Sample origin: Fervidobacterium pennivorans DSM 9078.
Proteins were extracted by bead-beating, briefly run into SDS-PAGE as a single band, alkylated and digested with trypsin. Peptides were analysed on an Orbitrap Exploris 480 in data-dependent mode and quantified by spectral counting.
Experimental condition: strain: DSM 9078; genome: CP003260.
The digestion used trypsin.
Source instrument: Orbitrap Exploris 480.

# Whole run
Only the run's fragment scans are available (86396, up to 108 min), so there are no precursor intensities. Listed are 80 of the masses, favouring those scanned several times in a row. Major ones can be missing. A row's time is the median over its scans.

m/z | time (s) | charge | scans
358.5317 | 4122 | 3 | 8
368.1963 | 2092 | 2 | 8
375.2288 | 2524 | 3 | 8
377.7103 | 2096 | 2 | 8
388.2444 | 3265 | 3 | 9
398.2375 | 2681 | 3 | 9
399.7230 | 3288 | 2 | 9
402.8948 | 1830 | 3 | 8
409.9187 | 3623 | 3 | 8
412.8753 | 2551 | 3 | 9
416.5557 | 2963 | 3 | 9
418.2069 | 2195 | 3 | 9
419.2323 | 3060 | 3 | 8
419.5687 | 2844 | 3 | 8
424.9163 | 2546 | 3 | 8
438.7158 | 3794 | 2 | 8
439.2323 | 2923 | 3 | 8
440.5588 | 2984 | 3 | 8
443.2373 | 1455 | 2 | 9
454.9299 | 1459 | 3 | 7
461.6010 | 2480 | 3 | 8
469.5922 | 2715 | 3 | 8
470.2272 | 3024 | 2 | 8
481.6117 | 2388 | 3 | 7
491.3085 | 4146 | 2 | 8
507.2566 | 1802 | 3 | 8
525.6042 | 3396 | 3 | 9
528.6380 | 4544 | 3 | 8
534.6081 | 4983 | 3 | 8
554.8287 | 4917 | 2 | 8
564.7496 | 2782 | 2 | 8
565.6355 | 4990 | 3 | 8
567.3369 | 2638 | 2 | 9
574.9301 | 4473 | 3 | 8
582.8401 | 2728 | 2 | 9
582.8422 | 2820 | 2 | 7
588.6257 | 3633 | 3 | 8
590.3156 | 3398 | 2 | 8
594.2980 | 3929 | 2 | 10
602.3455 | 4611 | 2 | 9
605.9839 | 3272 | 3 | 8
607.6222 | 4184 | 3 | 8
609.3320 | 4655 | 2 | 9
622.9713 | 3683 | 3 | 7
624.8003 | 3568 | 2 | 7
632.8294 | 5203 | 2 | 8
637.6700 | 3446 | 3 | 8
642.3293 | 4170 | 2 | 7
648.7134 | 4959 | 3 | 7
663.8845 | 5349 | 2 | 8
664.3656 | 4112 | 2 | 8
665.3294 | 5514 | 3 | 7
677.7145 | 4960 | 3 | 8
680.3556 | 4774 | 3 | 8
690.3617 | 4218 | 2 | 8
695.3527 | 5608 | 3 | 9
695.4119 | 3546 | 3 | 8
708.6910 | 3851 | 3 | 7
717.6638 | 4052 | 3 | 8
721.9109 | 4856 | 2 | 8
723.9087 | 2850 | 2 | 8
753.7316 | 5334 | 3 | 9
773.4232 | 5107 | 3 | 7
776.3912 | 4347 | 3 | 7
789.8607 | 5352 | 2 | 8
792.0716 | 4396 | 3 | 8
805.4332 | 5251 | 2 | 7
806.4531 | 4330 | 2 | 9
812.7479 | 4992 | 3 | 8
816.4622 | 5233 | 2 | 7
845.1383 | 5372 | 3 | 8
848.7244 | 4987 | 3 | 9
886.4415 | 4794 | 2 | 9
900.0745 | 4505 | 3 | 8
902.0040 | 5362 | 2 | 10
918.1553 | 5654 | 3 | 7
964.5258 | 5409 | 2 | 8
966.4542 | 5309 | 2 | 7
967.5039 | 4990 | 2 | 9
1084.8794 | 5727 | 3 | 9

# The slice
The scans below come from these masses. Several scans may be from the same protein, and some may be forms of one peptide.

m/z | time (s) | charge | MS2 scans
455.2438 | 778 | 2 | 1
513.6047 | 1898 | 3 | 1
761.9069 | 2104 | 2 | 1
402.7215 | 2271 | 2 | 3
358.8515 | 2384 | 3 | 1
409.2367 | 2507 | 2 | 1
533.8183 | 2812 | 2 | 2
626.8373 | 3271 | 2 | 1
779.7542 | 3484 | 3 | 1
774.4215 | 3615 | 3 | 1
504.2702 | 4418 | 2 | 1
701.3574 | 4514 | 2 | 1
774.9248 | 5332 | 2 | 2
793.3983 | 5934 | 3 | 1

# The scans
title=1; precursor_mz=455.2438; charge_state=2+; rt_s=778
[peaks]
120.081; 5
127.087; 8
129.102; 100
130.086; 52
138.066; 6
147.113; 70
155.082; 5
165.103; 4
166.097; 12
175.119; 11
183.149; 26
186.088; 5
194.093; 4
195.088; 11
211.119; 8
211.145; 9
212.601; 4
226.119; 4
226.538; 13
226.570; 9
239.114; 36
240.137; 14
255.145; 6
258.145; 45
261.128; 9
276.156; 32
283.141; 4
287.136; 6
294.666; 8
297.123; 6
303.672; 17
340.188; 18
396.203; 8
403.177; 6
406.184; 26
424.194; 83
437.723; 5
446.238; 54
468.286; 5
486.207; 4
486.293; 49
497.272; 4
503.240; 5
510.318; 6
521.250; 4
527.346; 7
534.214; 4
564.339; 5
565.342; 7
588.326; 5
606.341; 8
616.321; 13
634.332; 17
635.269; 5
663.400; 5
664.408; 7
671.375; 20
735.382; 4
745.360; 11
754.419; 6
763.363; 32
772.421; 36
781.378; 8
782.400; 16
Likeliest peptide: HTGQPIEK, high
Source protein: ATP-dependent Clp protease proteolytic subunit (clpP, H9UD66)
Peak annotations: y1 = 147.113; y2 = 276.156; y4 = 486.293; y6 = 671.375; y7 = 772.421; b2 = 239.114; b4 = 424.194; b4++ = 212.601; b5 = 521.250; b5++ = 261.128; b6 = 634.332; y1-H2O = 129.102; y1-NH3 = 130.086; y2-H2O = 258.145; y4-H2O = 468.286; b4-H2O = 406.184; b5-H2O = 503.240; b6-H2O = 616.321; b7-H2O = 745.360; a2 = 211.119; a6 = 606.341; p-H2O++ = 446.238; int PI-CO = 183.149; int GQ = 186.088; int PI = 211.145; int QP = 226.119; int GQP = 283.141; int TGQ = 287.136; int PIE = 340.188
Likely also present: MRDMTKK (2+), giving b3 = 403.177; b4 = 534.214; b5 = 635.269; b6 = 763.363

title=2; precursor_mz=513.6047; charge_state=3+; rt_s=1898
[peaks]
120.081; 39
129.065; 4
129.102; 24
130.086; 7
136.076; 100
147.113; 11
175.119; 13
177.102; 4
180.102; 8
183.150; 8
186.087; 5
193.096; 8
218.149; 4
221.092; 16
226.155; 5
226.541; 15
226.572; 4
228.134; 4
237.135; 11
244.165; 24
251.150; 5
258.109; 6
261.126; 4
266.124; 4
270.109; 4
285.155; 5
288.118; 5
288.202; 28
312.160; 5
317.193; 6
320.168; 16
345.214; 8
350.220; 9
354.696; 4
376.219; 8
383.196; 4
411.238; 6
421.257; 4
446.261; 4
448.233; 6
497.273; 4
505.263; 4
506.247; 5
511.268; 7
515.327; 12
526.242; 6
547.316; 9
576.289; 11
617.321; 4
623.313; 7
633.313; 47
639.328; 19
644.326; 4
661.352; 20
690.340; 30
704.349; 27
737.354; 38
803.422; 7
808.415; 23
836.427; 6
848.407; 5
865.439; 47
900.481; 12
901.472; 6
Likeliest peptide: IM[Oxidation]IHQPLGGAEGTAK, high
Source protein: ATP-dependent Clp protease proteolytic subunit (clpP, H9UD66)
Peak annotations: y1 = 147.113; y2 = 218.149; y4 = 376.219; y5 = 505.263; y6 = 576.289; y7 = 633.313; y8 = 690.340; y9 = 803.422; y10 = 900.481; b2 = 261.126; b4 = 511.268; b5 = 639.328; b5++ = 320.168; y1-H2O = 129.102; y1-NH3 = 130.086; y4-NH3++ = 180.102; y14-H2O++ = 704.349; int GGA = 186.087; int LGG = 228.134; int GAE = 258.109; int EGT-H2O = 270.109; int EGT = 288.118; int M[Oxidation]IHQ = 526.242

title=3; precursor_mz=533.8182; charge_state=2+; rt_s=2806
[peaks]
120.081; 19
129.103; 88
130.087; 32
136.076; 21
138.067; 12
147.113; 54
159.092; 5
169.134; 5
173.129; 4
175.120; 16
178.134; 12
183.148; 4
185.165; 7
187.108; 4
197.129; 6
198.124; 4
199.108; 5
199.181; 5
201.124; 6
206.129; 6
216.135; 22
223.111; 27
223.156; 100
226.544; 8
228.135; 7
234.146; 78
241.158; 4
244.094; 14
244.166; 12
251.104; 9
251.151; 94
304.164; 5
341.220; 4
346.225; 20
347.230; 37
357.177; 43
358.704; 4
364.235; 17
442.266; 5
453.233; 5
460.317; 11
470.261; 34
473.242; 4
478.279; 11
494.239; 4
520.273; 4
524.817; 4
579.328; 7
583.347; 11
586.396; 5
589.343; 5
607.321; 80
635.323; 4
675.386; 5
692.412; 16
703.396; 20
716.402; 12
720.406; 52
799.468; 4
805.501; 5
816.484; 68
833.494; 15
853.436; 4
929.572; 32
Likeliest peptide: HLINEILSK, high
Source protein: ATP-dependent Clp protease proteolytic subunit (clpP, H9UD66)
Peak annotations: y1 = 147.113; y2 = 234.146; y3 = 347.230; y4 = 460.317; y6 = 703.396; y7 = 816.484; y8 = 929.572; b2 = 251.151; b3 = 364.235; b4 = 478.279; b5 = 607.321; b5++ = 304.164; b6 = 720.406; b7 = 833.494; y1-H2O = 129.103; y1-NH3 = 130.087; y2-H2O = 216.135; b3-H2O = 346.225; a2 = 223.156; a5 = 579.328; a6 = 692.412; a7 = 805.501; p-H2O++ = 524.817; int LS-CO = 173.129; int LS = 201.124; int IN = 228.135; int NE = 244.094; int LIN = 341.220; int INE = 357.177; int LINE = 470.261

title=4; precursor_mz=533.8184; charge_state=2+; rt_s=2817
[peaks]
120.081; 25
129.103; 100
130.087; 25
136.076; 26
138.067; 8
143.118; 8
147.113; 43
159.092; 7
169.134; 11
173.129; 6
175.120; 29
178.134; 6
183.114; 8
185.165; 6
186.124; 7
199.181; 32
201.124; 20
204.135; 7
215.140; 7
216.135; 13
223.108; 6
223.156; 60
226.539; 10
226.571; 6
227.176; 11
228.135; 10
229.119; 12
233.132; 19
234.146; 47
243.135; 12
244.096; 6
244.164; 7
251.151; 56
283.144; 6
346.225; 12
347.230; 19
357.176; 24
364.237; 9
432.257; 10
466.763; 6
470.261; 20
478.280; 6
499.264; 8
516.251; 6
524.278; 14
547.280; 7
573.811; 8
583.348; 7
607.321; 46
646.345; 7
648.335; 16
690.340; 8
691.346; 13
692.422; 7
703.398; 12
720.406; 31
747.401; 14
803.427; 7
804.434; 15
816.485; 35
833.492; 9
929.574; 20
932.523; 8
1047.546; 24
The same precursor as scan 3 and at about the same time. The peaks in common include that scan's b6, b7, y1, y2, y3, y6, y7 and y8.
Likeliest peptide: HLINEILSK, high
Source protein: ATP-dependent Clp protease proteolytic subunit (clpP, H9UD66)
Peak annotations: y1 = 147.113; y2 = 234.146; y3 = 347.230; y6 = 703.398; y7 = 816.485; y8 = 929.574; b2 = 251.151; b3 = 364.237; b4 = 478.280; b5 = 607.321; b6 = 720.406; b7 = 833.492; y1-H2O = 129.103; y1-NH3 = 130.087; y2-H2O = 216.135; b3-H2O = 346.225; a2 = 223.156; int LS-CO = 173.129; int LS-H2O = 183.114; int LI-CO = 199.181; int LS = 201.124; int EI-CO = 215.140; int LI = 227.176; int IN = 228.135; int EI = 243.135; int NE = 244.096; int INE = 357.176; int LINE = 470.261

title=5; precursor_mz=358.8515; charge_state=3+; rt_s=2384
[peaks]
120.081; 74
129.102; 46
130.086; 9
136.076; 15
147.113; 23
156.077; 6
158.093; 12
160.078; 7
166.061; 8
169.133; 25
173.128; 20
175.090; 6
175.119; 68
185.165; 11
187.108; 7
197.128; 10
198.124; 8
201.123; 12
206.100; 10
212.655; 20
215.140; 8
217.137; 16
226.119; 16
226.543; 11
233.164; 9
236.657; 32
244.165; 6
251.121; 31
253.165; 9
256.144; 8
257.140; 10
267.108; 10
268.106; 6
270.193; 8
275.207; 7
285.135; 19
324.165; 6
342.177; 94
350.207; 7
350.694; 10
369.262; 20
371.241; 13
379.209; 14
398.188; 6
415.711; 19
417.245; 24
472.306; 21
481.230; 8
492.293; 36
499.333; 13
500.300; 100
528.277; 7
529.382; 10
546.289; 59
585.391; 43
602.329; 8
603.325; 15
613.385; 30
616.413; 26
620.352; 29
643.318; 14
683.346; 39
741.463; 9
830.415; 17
Likeliest peptide: IMFHELER, high
Source protein: Domain HDIG-containing protein (Ferpe_0202, H9UA10)
Peak annotations: y1 = 175.119; y3 = 417.245; y4 = 546.289; y5 = 683.346; y5++ = 342.177; y6 = 830.415; y6++ = 415.711; y7++ = 481.230; y1-NH3 = 158.093; y4-H2O = 528.277; a2 = 217.137; imm(F) = 120.081

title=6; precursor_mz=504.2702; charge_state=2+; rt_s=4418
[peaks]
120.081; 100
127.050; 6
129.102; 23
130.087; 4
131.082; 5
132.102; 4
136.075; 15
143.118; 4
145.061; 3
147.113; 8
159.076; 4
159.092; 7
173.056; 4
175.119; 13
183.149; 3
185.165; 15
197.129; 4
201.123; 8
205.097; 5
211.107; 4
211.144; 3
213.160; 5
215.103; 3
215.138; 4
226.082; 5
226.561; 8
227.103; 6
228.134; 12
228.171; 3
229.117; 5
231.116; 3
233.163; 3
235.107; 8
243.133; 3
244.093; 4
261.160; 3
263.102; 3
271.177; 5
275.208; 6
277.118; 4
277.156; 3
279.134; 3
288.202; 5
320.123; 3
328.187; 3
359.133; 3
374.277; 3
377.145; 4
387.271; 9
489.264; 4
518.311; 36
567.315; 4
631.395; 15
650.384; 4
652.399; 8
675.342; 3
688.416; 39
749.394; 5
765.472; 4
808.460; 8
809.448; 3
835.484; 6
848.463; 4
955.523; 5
Likeliest peptide: GDFGIMVIR, high
Source protein: Amino acid/amide ABC transporter membrane protein 1, HAAT family (Ferpe_0630, H9UB66)
Peak annotations: y1 = 175.119; y2 = 288.202; y3 = 387.271; y4 = 518.311; y5 = 631.395; y6 = 688.416; y7 = 835.484; b2 = 173.056; b3 = 320.123; b4 = 377.145; y2-NH3 = 271.177; b4-H2O = 359.133; a2 = 145.061; int VI-CO = 185.165; int FG = 205.097; int VI = 213.160; int MV = 231.116; int DF-CO = 235.107; int DF = 263.102; imm(F) = 120.081
Likely also present: VQLVDFGTFEVKK (3+), giving y1 = 147.113; b2 = 228.134; y2 = 275.208; y3 = 374.277; y5 = 650.384; y7 = 808.460; y8 = 955.523

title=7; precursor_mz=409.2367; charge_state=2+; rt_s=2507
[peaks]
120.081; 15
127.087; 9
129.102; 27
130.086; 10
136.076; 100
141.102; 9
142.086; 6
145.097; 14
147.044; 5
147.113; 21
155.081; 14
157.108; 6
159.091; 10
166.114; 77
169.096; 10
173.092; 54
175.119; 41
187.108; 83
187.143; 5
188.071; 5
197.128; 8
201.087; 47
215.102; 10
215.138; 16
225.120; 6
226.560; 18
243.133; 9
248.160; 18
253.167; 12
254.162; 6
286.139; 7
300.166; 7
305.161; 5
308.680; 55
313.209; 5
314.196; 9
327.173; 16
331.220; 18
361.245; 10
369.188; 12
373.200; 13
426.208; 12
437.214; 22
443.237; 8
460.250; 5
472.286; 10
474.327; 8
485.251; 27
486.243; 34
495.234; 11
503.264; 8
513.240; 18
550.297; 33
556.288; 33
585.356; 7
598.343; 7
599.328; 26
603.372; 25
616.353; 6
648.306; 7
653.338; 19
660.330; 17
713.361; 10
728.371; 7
Likeliest peptide: DVEILTK, fairly high
Source protein: ATP-dependent Clp protease proteolytic subunit (clpP, H9UD66)
Peak annotations: y1 = 147.113; y2 = 248.160; y3 = 361.245; y4 = 474.327; y5 = 603.372; b2 = 215.102; y1-H2O = 129.102; y1-NH3 = 130.086; y5-H2O = 585.356; a2 = 187.108

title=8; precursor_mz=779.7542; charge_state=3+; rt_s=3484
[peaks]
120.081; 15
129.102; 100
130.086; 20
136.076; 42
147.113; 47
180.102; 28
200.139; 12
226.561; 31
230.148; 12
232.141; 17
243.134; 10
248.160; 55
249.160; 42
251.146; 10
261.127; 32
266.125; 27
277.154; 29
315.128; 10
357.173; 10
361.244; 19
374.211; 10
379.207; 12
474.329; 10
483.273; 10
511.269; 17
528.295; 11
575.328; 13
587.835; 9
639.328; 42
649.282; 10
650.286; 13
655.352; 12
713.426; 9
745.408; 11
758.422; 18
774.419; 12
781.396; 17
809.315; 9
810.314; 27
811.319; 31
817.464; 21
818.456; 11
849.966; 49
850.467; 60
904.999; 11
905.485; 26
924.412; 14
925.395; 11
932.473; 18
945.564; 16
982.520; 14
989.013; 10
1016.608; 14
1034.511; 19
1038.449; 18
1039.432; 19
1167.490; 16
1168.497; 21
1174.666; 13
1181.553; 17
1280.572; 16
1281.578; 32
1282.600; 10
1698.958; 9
Against scan 2, this peptide measures about 798.45 Da heavier. Shared peaks include scan 2's b2, b4, b5 and y1. Moved by the same mass: scan 2's y2 to 1016.608 (y9 here), y4 to 1174.666 (y11 here).
Likeliest peptide: IM[Oxidation]IHQPLGGAEGTAKDVEILTK, high
Source protein: ATP-dependent Clp protease proteolytic subunit (clpP, H9UD66)
Peak annotations: y1 = 147.113; y2 = 248.160; y3 = 361.244; y4 = 474.329; y7 = 817.464; y8 = 945.564; y9 = 1016.608; y11 = 1174.666; y11++ = 587.835; y17++ = 849.966; y19++ = 982.520; y19+++ = 655.352; b2 = 261.127; b3 = 374.211; b4 = 511.269; b5 = 639.328; b18++ = 932.473; b19++ = 989.013; y1-H2O = 129.102; y1-NH3 = 130.086; y2-H2O = 230.148; y18-H2O++ = 904.999; y18-NH3++ = 905.485; b5-CH4SO = 575.328; a4 = 483.273; p-CH4SO+++ = 758.422; int GGAE = 315.128; int IHQ = 379.207; y17++ isotope = 850.467

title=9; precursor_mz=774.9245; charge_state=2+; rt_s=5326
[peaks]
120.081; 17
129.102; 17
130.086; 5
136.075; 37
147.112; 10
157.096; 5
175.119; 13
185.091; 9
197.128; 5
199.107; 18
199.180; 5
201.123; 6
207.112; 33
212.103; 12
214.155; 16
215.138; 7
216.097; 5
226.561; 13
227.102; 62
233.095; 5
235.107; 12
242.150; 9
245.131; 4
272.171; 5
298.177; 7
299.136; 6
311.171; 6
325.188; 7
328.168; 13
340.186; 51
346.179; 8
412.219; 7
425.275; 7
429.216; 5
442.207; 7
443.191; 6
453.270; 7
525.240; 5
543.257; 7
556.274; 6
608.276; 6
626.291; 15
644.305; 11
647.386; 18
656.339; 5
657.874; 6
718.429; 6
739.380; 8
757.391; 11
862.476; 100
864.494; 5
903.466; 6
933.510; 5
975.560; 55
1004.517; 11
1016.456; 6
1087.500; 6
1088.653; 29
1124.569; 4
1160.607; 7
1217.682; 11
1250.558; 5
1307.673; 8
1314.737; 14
Likeliest peptide: SFPELISGAPYVIR, high
Source protein: Amino acid/amide ABC transporter membrane protein 1, HAAT family (Ferpe_0630, H9UB66)
Peak annotations: y1 = 175.119; y5 = 647.386; y6 = 718.429; y8 = 862.476; y9 = 975.560; y10 = 1088.653; y11 = 1217.682; y12 = 1314.737; y12++ = 657.874; b2 = 235.107; b4-H2O = 443.191; b5-H2O = 556.274; a2 = 207.112; int PE-CO = 199.107; int IS = 201.123; int SGA = 216.097; int PE = 227.102; int PEL = 340.186; int PELI = 453.270; imm(F) = 120.081; imm(Y) = 136.075

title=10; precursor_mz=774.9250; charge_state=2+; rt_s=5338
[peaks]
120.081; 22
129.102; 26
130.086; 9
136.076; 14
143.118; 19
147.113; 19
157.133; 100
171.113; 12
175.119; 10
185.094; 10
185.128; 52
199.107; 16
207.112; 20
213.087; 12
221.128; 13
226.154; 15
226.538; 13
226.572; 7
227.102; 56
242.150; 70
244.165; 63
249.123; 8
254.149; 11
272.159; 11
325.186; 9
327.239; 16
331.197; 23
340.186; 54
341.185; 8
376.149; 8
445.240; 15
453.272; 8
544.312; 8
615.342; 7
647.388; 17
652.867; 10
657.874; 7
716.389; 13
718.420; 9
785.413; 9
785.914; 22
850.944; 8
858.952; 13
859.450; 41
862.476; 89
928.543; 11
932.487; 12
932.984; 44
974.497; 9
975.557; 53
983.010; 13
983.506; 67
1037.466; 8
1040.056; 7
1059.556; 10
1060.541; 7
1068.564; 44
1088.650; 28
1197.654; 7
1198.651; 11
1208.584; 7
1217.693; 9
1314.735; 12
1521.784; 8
Same precursor as scan 9 and at about the same time. Recurring here: that scan's y5, y6, y8, y9, y10, y11, y12 and y12++.
Likeliest peptide: SFPELISGAPYVIR, high
Source protein: Amino acid/amide ABC transporter membrane protein 1, HAAT family (Ferpe_0630, H9UB66)
Peak annotations: y1 = 175.119; y5 = 647.388; y6 = 718.420; y8 = 862.476; y9 = 975.557; y10 = 1088.650; y11 = 1217.693; y12 = 1314.735; y12++ = 657.874; a2 = 207.112; int PEL = 340.186; int PELI = 453.272; imm(F) = 120.081; imm(Y) = 136.076

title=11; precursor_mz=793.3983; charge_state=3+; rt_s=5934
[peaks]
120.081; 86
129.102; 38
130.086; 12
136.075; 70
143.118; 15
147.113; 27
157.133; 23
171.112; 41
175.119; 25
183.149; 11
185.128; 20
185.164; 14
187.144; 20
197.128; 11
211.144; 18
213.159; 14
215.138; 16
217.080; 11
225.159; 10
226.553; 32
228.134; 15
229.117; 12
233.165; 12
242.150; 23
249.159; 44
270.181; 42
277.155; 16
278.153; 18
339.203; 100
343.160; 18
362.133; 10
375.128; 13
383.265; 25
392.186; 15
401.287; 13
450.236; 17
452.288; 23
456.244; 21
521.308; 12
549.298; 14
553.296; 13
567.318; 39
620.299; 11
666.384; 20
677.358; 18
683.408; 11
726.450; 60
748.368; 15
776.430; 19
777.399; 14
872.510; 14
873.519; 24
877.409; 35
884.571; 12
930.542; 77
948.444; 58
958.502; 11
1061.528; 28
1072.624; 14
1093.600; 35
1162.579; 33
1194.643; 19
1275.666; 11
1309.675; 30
Likeliest peptide: not identified
A peptide near this m/z would explain some peaks: VAVLVSSGMGGFLTLAEQNEVMK (3+), giving y1 = 147.113; b2 = 171.112; b3 = 270.181; y2 = 278.153; b4 = 383.265; y6 = 748.368; y7 = 877.409; y8 = 948.444; b11 = 958.502; y9 = 1061.528; y10 = 1162.579; y11 = 1275.666

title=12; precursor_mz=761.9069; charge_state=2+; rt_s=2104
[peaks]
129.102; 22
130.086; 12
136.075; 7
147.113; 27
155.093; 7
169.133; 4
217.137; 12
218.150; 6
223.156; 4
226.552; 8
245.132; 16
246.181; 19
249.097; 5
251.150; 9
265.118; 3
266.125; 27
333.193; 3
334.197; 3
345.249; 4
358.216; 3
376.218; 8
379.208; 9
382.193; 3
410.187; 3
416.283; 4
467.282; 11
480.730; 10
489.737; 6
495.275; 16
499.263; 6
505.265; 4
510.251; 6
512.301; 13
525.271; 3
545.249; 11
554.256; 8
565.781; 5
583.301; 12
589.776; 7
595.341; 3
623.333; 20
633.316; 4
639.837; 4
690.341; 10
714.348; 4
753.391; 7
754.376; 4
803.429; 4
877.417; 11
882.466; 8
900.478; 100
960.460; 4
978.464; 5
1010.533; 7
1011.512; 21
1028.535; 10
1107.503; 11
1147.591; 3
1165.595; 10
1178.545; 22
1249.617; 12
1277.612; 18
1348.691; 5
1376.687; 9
Against scan 2, the neutral mass is about 15.99 Da lighter. Shared peaks include scan 2's y1, y2, y4, y5, y7, y8, y9 and y10. Shifted by that mass: that scan's b2 to 245.132, b4 to 495.275, b5 to 623.333.
Likeliest peptide: IMIHQPLGGAEGTAK, high
Source protein: ATP-dependent Clp protease proteolytic subunit (clpP, H9UD66)
Peak annotations: y1 = 147.113; y2 = 218.150; y4 = 376.218; y5 = 505.265; y7 = 633.316; y8 = 690.341; y9 = 803.429; y10 = 900.478; y11 = 1028.535; y12 = 1165.595; y12++ = 583.301; y13++ = 639.837; b2 = 245.132; b3 = 358.216; b4 = 495.275; b5 = 623.333; b11 = 1147.591; b14 = 1376.687; y1-H2O = 129.102; y1-NH3 = 130.086; y10-H2O = 882.466; y11-H2O = 1010.533; y11-NH3 = 1011.512; b11-NH3++ = 565.781; a2 = 217.137; a4 = 467.282; a5 = 595.341; p-NH3++ = 753.391; int IH-CO = 223.156; int IH = 251.150; int HQ = 266.125; int IHQ = 379.208; int MIH = 382.193; int MIHQ = 510.251
Likely also present: NRLDSAGYTEAVVK (2+), giving y2 = 246.181; y3 = 345.249; y4 = 416.283; b4 = 499.263; b7 = 714.348; b8 = 877.417; b9 = 978.464; b10 = 1107.503; b11 = 1178.545; b12 = 1277.612

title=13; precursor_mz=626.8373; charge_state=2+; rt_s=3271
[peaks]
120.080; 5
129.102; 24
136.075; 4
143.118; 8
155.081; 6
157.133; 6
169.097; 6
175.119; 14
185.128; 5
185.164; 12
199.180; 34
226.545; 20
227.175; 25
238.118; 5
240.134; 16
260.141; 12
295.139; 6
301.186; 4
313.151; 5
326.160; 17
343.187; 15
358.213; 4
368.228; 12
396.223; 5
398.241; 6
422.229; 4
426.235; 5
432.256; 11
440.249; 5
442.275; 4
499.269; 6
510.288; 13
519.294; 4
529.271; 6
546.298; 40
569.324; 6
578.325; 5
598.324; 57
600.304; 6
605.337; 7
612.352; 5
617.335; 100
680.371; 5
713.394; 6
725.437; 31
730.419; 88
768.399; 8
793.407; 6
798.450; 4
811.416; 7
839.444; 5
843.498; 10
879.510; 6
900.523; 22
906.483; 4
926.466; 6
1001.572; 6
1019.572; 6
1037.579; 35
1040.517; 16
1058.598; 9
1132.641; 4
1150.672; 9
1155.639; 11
Likeliest peptide: LVNSAYYGLPR, fairly high
Source protein: Domain HDIG-containing protein (Ferpe_0202, H9UA10)
Peak annotations: y1 = 175.119; y4 = 442.275; y5 = 605.337; y6 = 768.399; y7 = 839.444; y8 = 926.466; y9 = 1040.517; y3-NH3 = 368.228; b4-H2O = 396.223; a2 = 185.164; imm(Y) = 136.075
Likely also present: ILMKPAAPGTGIIANGTVR (3+), giving b2 = 227.175; b3 = 358.213; y4 = 432.256; y5 = 546.298; y6 = 617.335; b7 = 725.437; y7 = 730.419; y8 = 843.498; b9 = 879.510; y9 = 900.523; y10 = 1001.572; b11 = 1037.579; y11 = 1058.598; y12 = 1155.639

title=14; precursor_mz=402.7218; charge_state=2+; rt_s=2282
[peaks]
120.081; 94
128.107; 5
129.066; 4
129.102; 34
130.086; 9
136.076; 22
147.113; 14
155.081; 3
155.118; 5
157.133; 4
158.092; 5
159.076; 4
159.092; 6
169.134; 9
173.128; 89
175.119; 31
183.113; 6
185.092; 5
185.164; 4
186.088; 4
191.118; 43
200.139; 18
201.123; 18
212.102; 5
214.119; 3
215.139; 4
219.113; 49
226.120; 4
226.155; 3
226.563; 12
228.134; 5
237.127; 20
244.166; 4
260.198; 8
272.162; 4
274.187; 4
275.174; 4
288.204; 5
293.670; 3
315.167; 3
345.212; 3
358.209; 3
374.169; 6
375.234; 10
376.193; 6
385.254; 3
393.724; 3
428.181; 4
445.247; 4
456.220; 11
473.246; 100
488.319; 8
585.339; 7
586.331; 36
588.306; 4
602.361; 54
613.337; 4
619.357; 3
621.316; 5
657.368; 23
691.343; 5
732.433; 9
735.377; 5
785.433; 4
Likeliest peptide: FALPNSR, high
Source protein: ATP-dependent Clp protease proteolytic subunit (clpP, H9UD66)
Peak annotations: y1 = 175.119; y3 = 376.193; y4 = 473.246; y4++ = 237.127; y5 = 586.331; y5++ = 293.670; y6 = 657.368; b2 = 219.113; y1-NH3 = 158.092; y4-NH3 = 456.220; a2 = 191.118; int PN = 212.102; imm(F) = 120.081

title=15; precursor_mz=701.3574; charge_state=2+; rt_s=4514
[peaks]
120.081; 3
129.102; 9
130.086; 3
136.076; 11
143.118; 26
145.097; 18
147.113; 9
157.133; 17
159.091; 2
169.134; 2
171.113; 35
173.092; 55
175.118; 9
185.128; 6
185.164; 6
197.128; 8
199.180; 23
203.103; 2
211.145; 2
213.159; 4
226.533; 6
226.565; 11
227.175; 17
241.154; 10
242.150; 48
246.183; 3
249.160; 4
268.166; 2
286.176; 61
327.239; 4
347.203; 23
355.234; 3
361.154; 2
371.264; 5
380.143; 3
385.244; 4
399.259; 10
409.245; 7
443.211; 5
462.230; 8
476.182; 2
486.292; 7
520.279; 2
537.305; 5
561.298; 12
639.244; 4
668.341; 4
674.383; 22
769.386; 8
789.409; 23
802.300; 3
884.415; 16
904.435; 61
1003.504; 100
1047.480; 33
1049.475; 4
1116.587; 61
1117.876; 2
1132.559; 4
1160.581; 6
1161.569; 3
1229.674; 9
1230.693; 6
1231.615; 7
Likeliest peptide: GLAIYDTMQYVK, high
Source protein: ATP-dependent Clp protease proteolytic subunit (clpP, H9UD66)
Peak annotations: y1 = 147.113; y2 = 246.183; y3 = 409.245; y4 = 537.305; y5 = 668.341; y6 = 769.386; y7 = 884.415; y8 = 1047.480; y9 = 1160.581; y10 = 1231.615; b2 = 171.113; b3 = 242.150; b4 = 355.234; y1-H2O = 129.102; y1-NH3 = 130.086; y4-NH3 = 520.279; a2 = 143.118; a4 = 327.239; int TMQ = 361.154; int YDT = 380.143; int DTMQ = 476.182; imm(Y) = 136.076

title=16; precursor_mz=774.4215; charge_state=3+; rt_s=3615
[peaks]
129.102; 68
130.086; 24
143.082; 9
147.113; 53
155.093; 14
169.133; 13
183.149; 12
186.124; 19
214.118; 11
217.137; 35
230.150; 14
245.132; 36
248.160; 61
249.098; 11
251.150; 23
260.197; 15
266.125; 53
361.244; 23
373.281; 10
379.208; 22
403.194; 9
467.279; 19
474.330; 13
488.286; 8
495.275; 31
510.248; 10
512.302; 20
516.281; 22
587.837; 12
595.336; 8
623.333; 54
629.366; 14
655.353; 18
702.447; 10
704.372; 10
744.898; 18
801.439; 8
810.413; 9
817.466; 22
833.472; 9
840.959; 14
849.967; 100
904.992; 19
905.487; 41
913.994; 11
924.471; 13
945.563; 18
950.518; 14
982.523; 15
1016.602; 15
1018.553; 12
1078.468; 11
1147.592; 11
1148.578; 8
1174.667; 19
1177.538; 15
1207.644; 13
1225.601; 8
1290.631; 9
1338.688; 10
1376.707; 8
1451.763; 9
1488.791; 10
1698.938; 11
Compared with scan 8, the neutral mass is about 16.00 Da lighter. The peaks in common include that scan's y7, y8, y9, y11, y11++, y17++, y19++ and y19+++. Shifted by that mass, divided by the ion's charge: scan 8's b2 to 245.132, b4 to 495.275, b5 to 623.333, b18++ to 924.471.
Likeliest peptide: IMIHQPLGGAEGTAKDVEILTK, high
Source protein: ATP-dependent Clp protease proteolytic subunit (clpP, H9UD66)
Peak annotations: y1 = 147.113; y2 = 248.160; y3 = 361.244; y4 = 474.330; y6 = 702.447; y7 = 817.466; y8 = 945.563; y9 = 1016.602; y11 = 1174.667; y11++ = 587.837; y15 = 1488.791; y15++ = 744.898; y16++ = 801.439; y17 = 1698.938; y17++ = 849.967; y18++ = 913.994; y19++ = 982.523; y19+++ = 655.353; b2 = 245.132; b4 = 495.275; b5 = 623.333; b7 = 833.472; b10 = 1018.553; b11 = 1147.592; b14 = 1376.707; b16++ = 810.413; b18++ = 924.471; y1-H2O = 129.102; y1-NH3 = 130.086; y2-H2O = 230.150; y17-H2O++ = 840.959; y18-H2O++ = 904.992; y18-NH3++ = 905.487; a2 = 217.137; a4 = 467.279; a5 = 595.336; int IH = 251.150; int HQ = 266.125; int IHQ = 379.208; int MIHQ = 510.248

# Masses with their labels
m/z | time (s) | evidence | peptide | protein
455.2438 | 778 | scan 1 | HTGQPIEK | clpP
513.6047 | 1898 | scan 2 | IM[Oxidation]IHQPLGGAEGTAK | clpP
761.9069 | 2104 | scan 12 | IMIHQPLGGAEGTAK | clpP
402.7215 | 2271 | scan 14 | FALPNSR | clpP
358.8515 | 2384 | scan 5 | IMFHELER | Domain HDIG-containing protein (H9UA10)
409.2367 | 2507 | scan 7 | DVEILTK | clpP
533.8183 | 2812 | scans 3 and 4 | HLINEILSK | clpP
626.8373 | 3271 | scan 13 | LVNSAYYGLPR | Domain HDIG-containing protein (H9UA10)
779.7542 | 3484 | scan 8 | IM[Oxidation]IHQPLGGAEGTAKDVEILTK | clpP
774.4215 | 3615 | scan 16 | IMIHQPLGGAEGTAKDVEILTK | clpP
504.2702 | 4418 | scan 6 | GDFGIMVIR | Amino acid/amide ABC transporter membrane protein 1, HAAT family (H9UB66)
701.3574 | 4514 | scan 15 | GLAIYDTMQYVK | clpP
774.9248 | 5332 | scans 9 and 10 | SFPELISGAPYVIR | Amino acid/amide ABC transporter membrane protein 1, HAAT family (H9UB66)
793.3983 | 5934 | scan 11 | unassigned | -

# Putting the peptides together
- Scans 1, 2, 3, 4, 7, 8, 12, 14, 15 and 16: 7 peptides of ATP-dependent Clp protease proteolytic subunit (clpP, H9UD66). These scans cover residues 85-96, 124-152 and 159-175 of its 206 residues.
- Scans 5 and 13: 2 peptides of Domain HDIG-containing protein (Ferpe_0202, H9UA10). These scans cover residues 53-63 and 261-268 of its 289 residues.
- Scans 6, 9 and 10: 2 peptides of Amino acid/amide ABC transporter membrane protein 1, HAAT family (Ferpe_0630, H9UB66). These scans cover residues 117-139 of its 292 residues.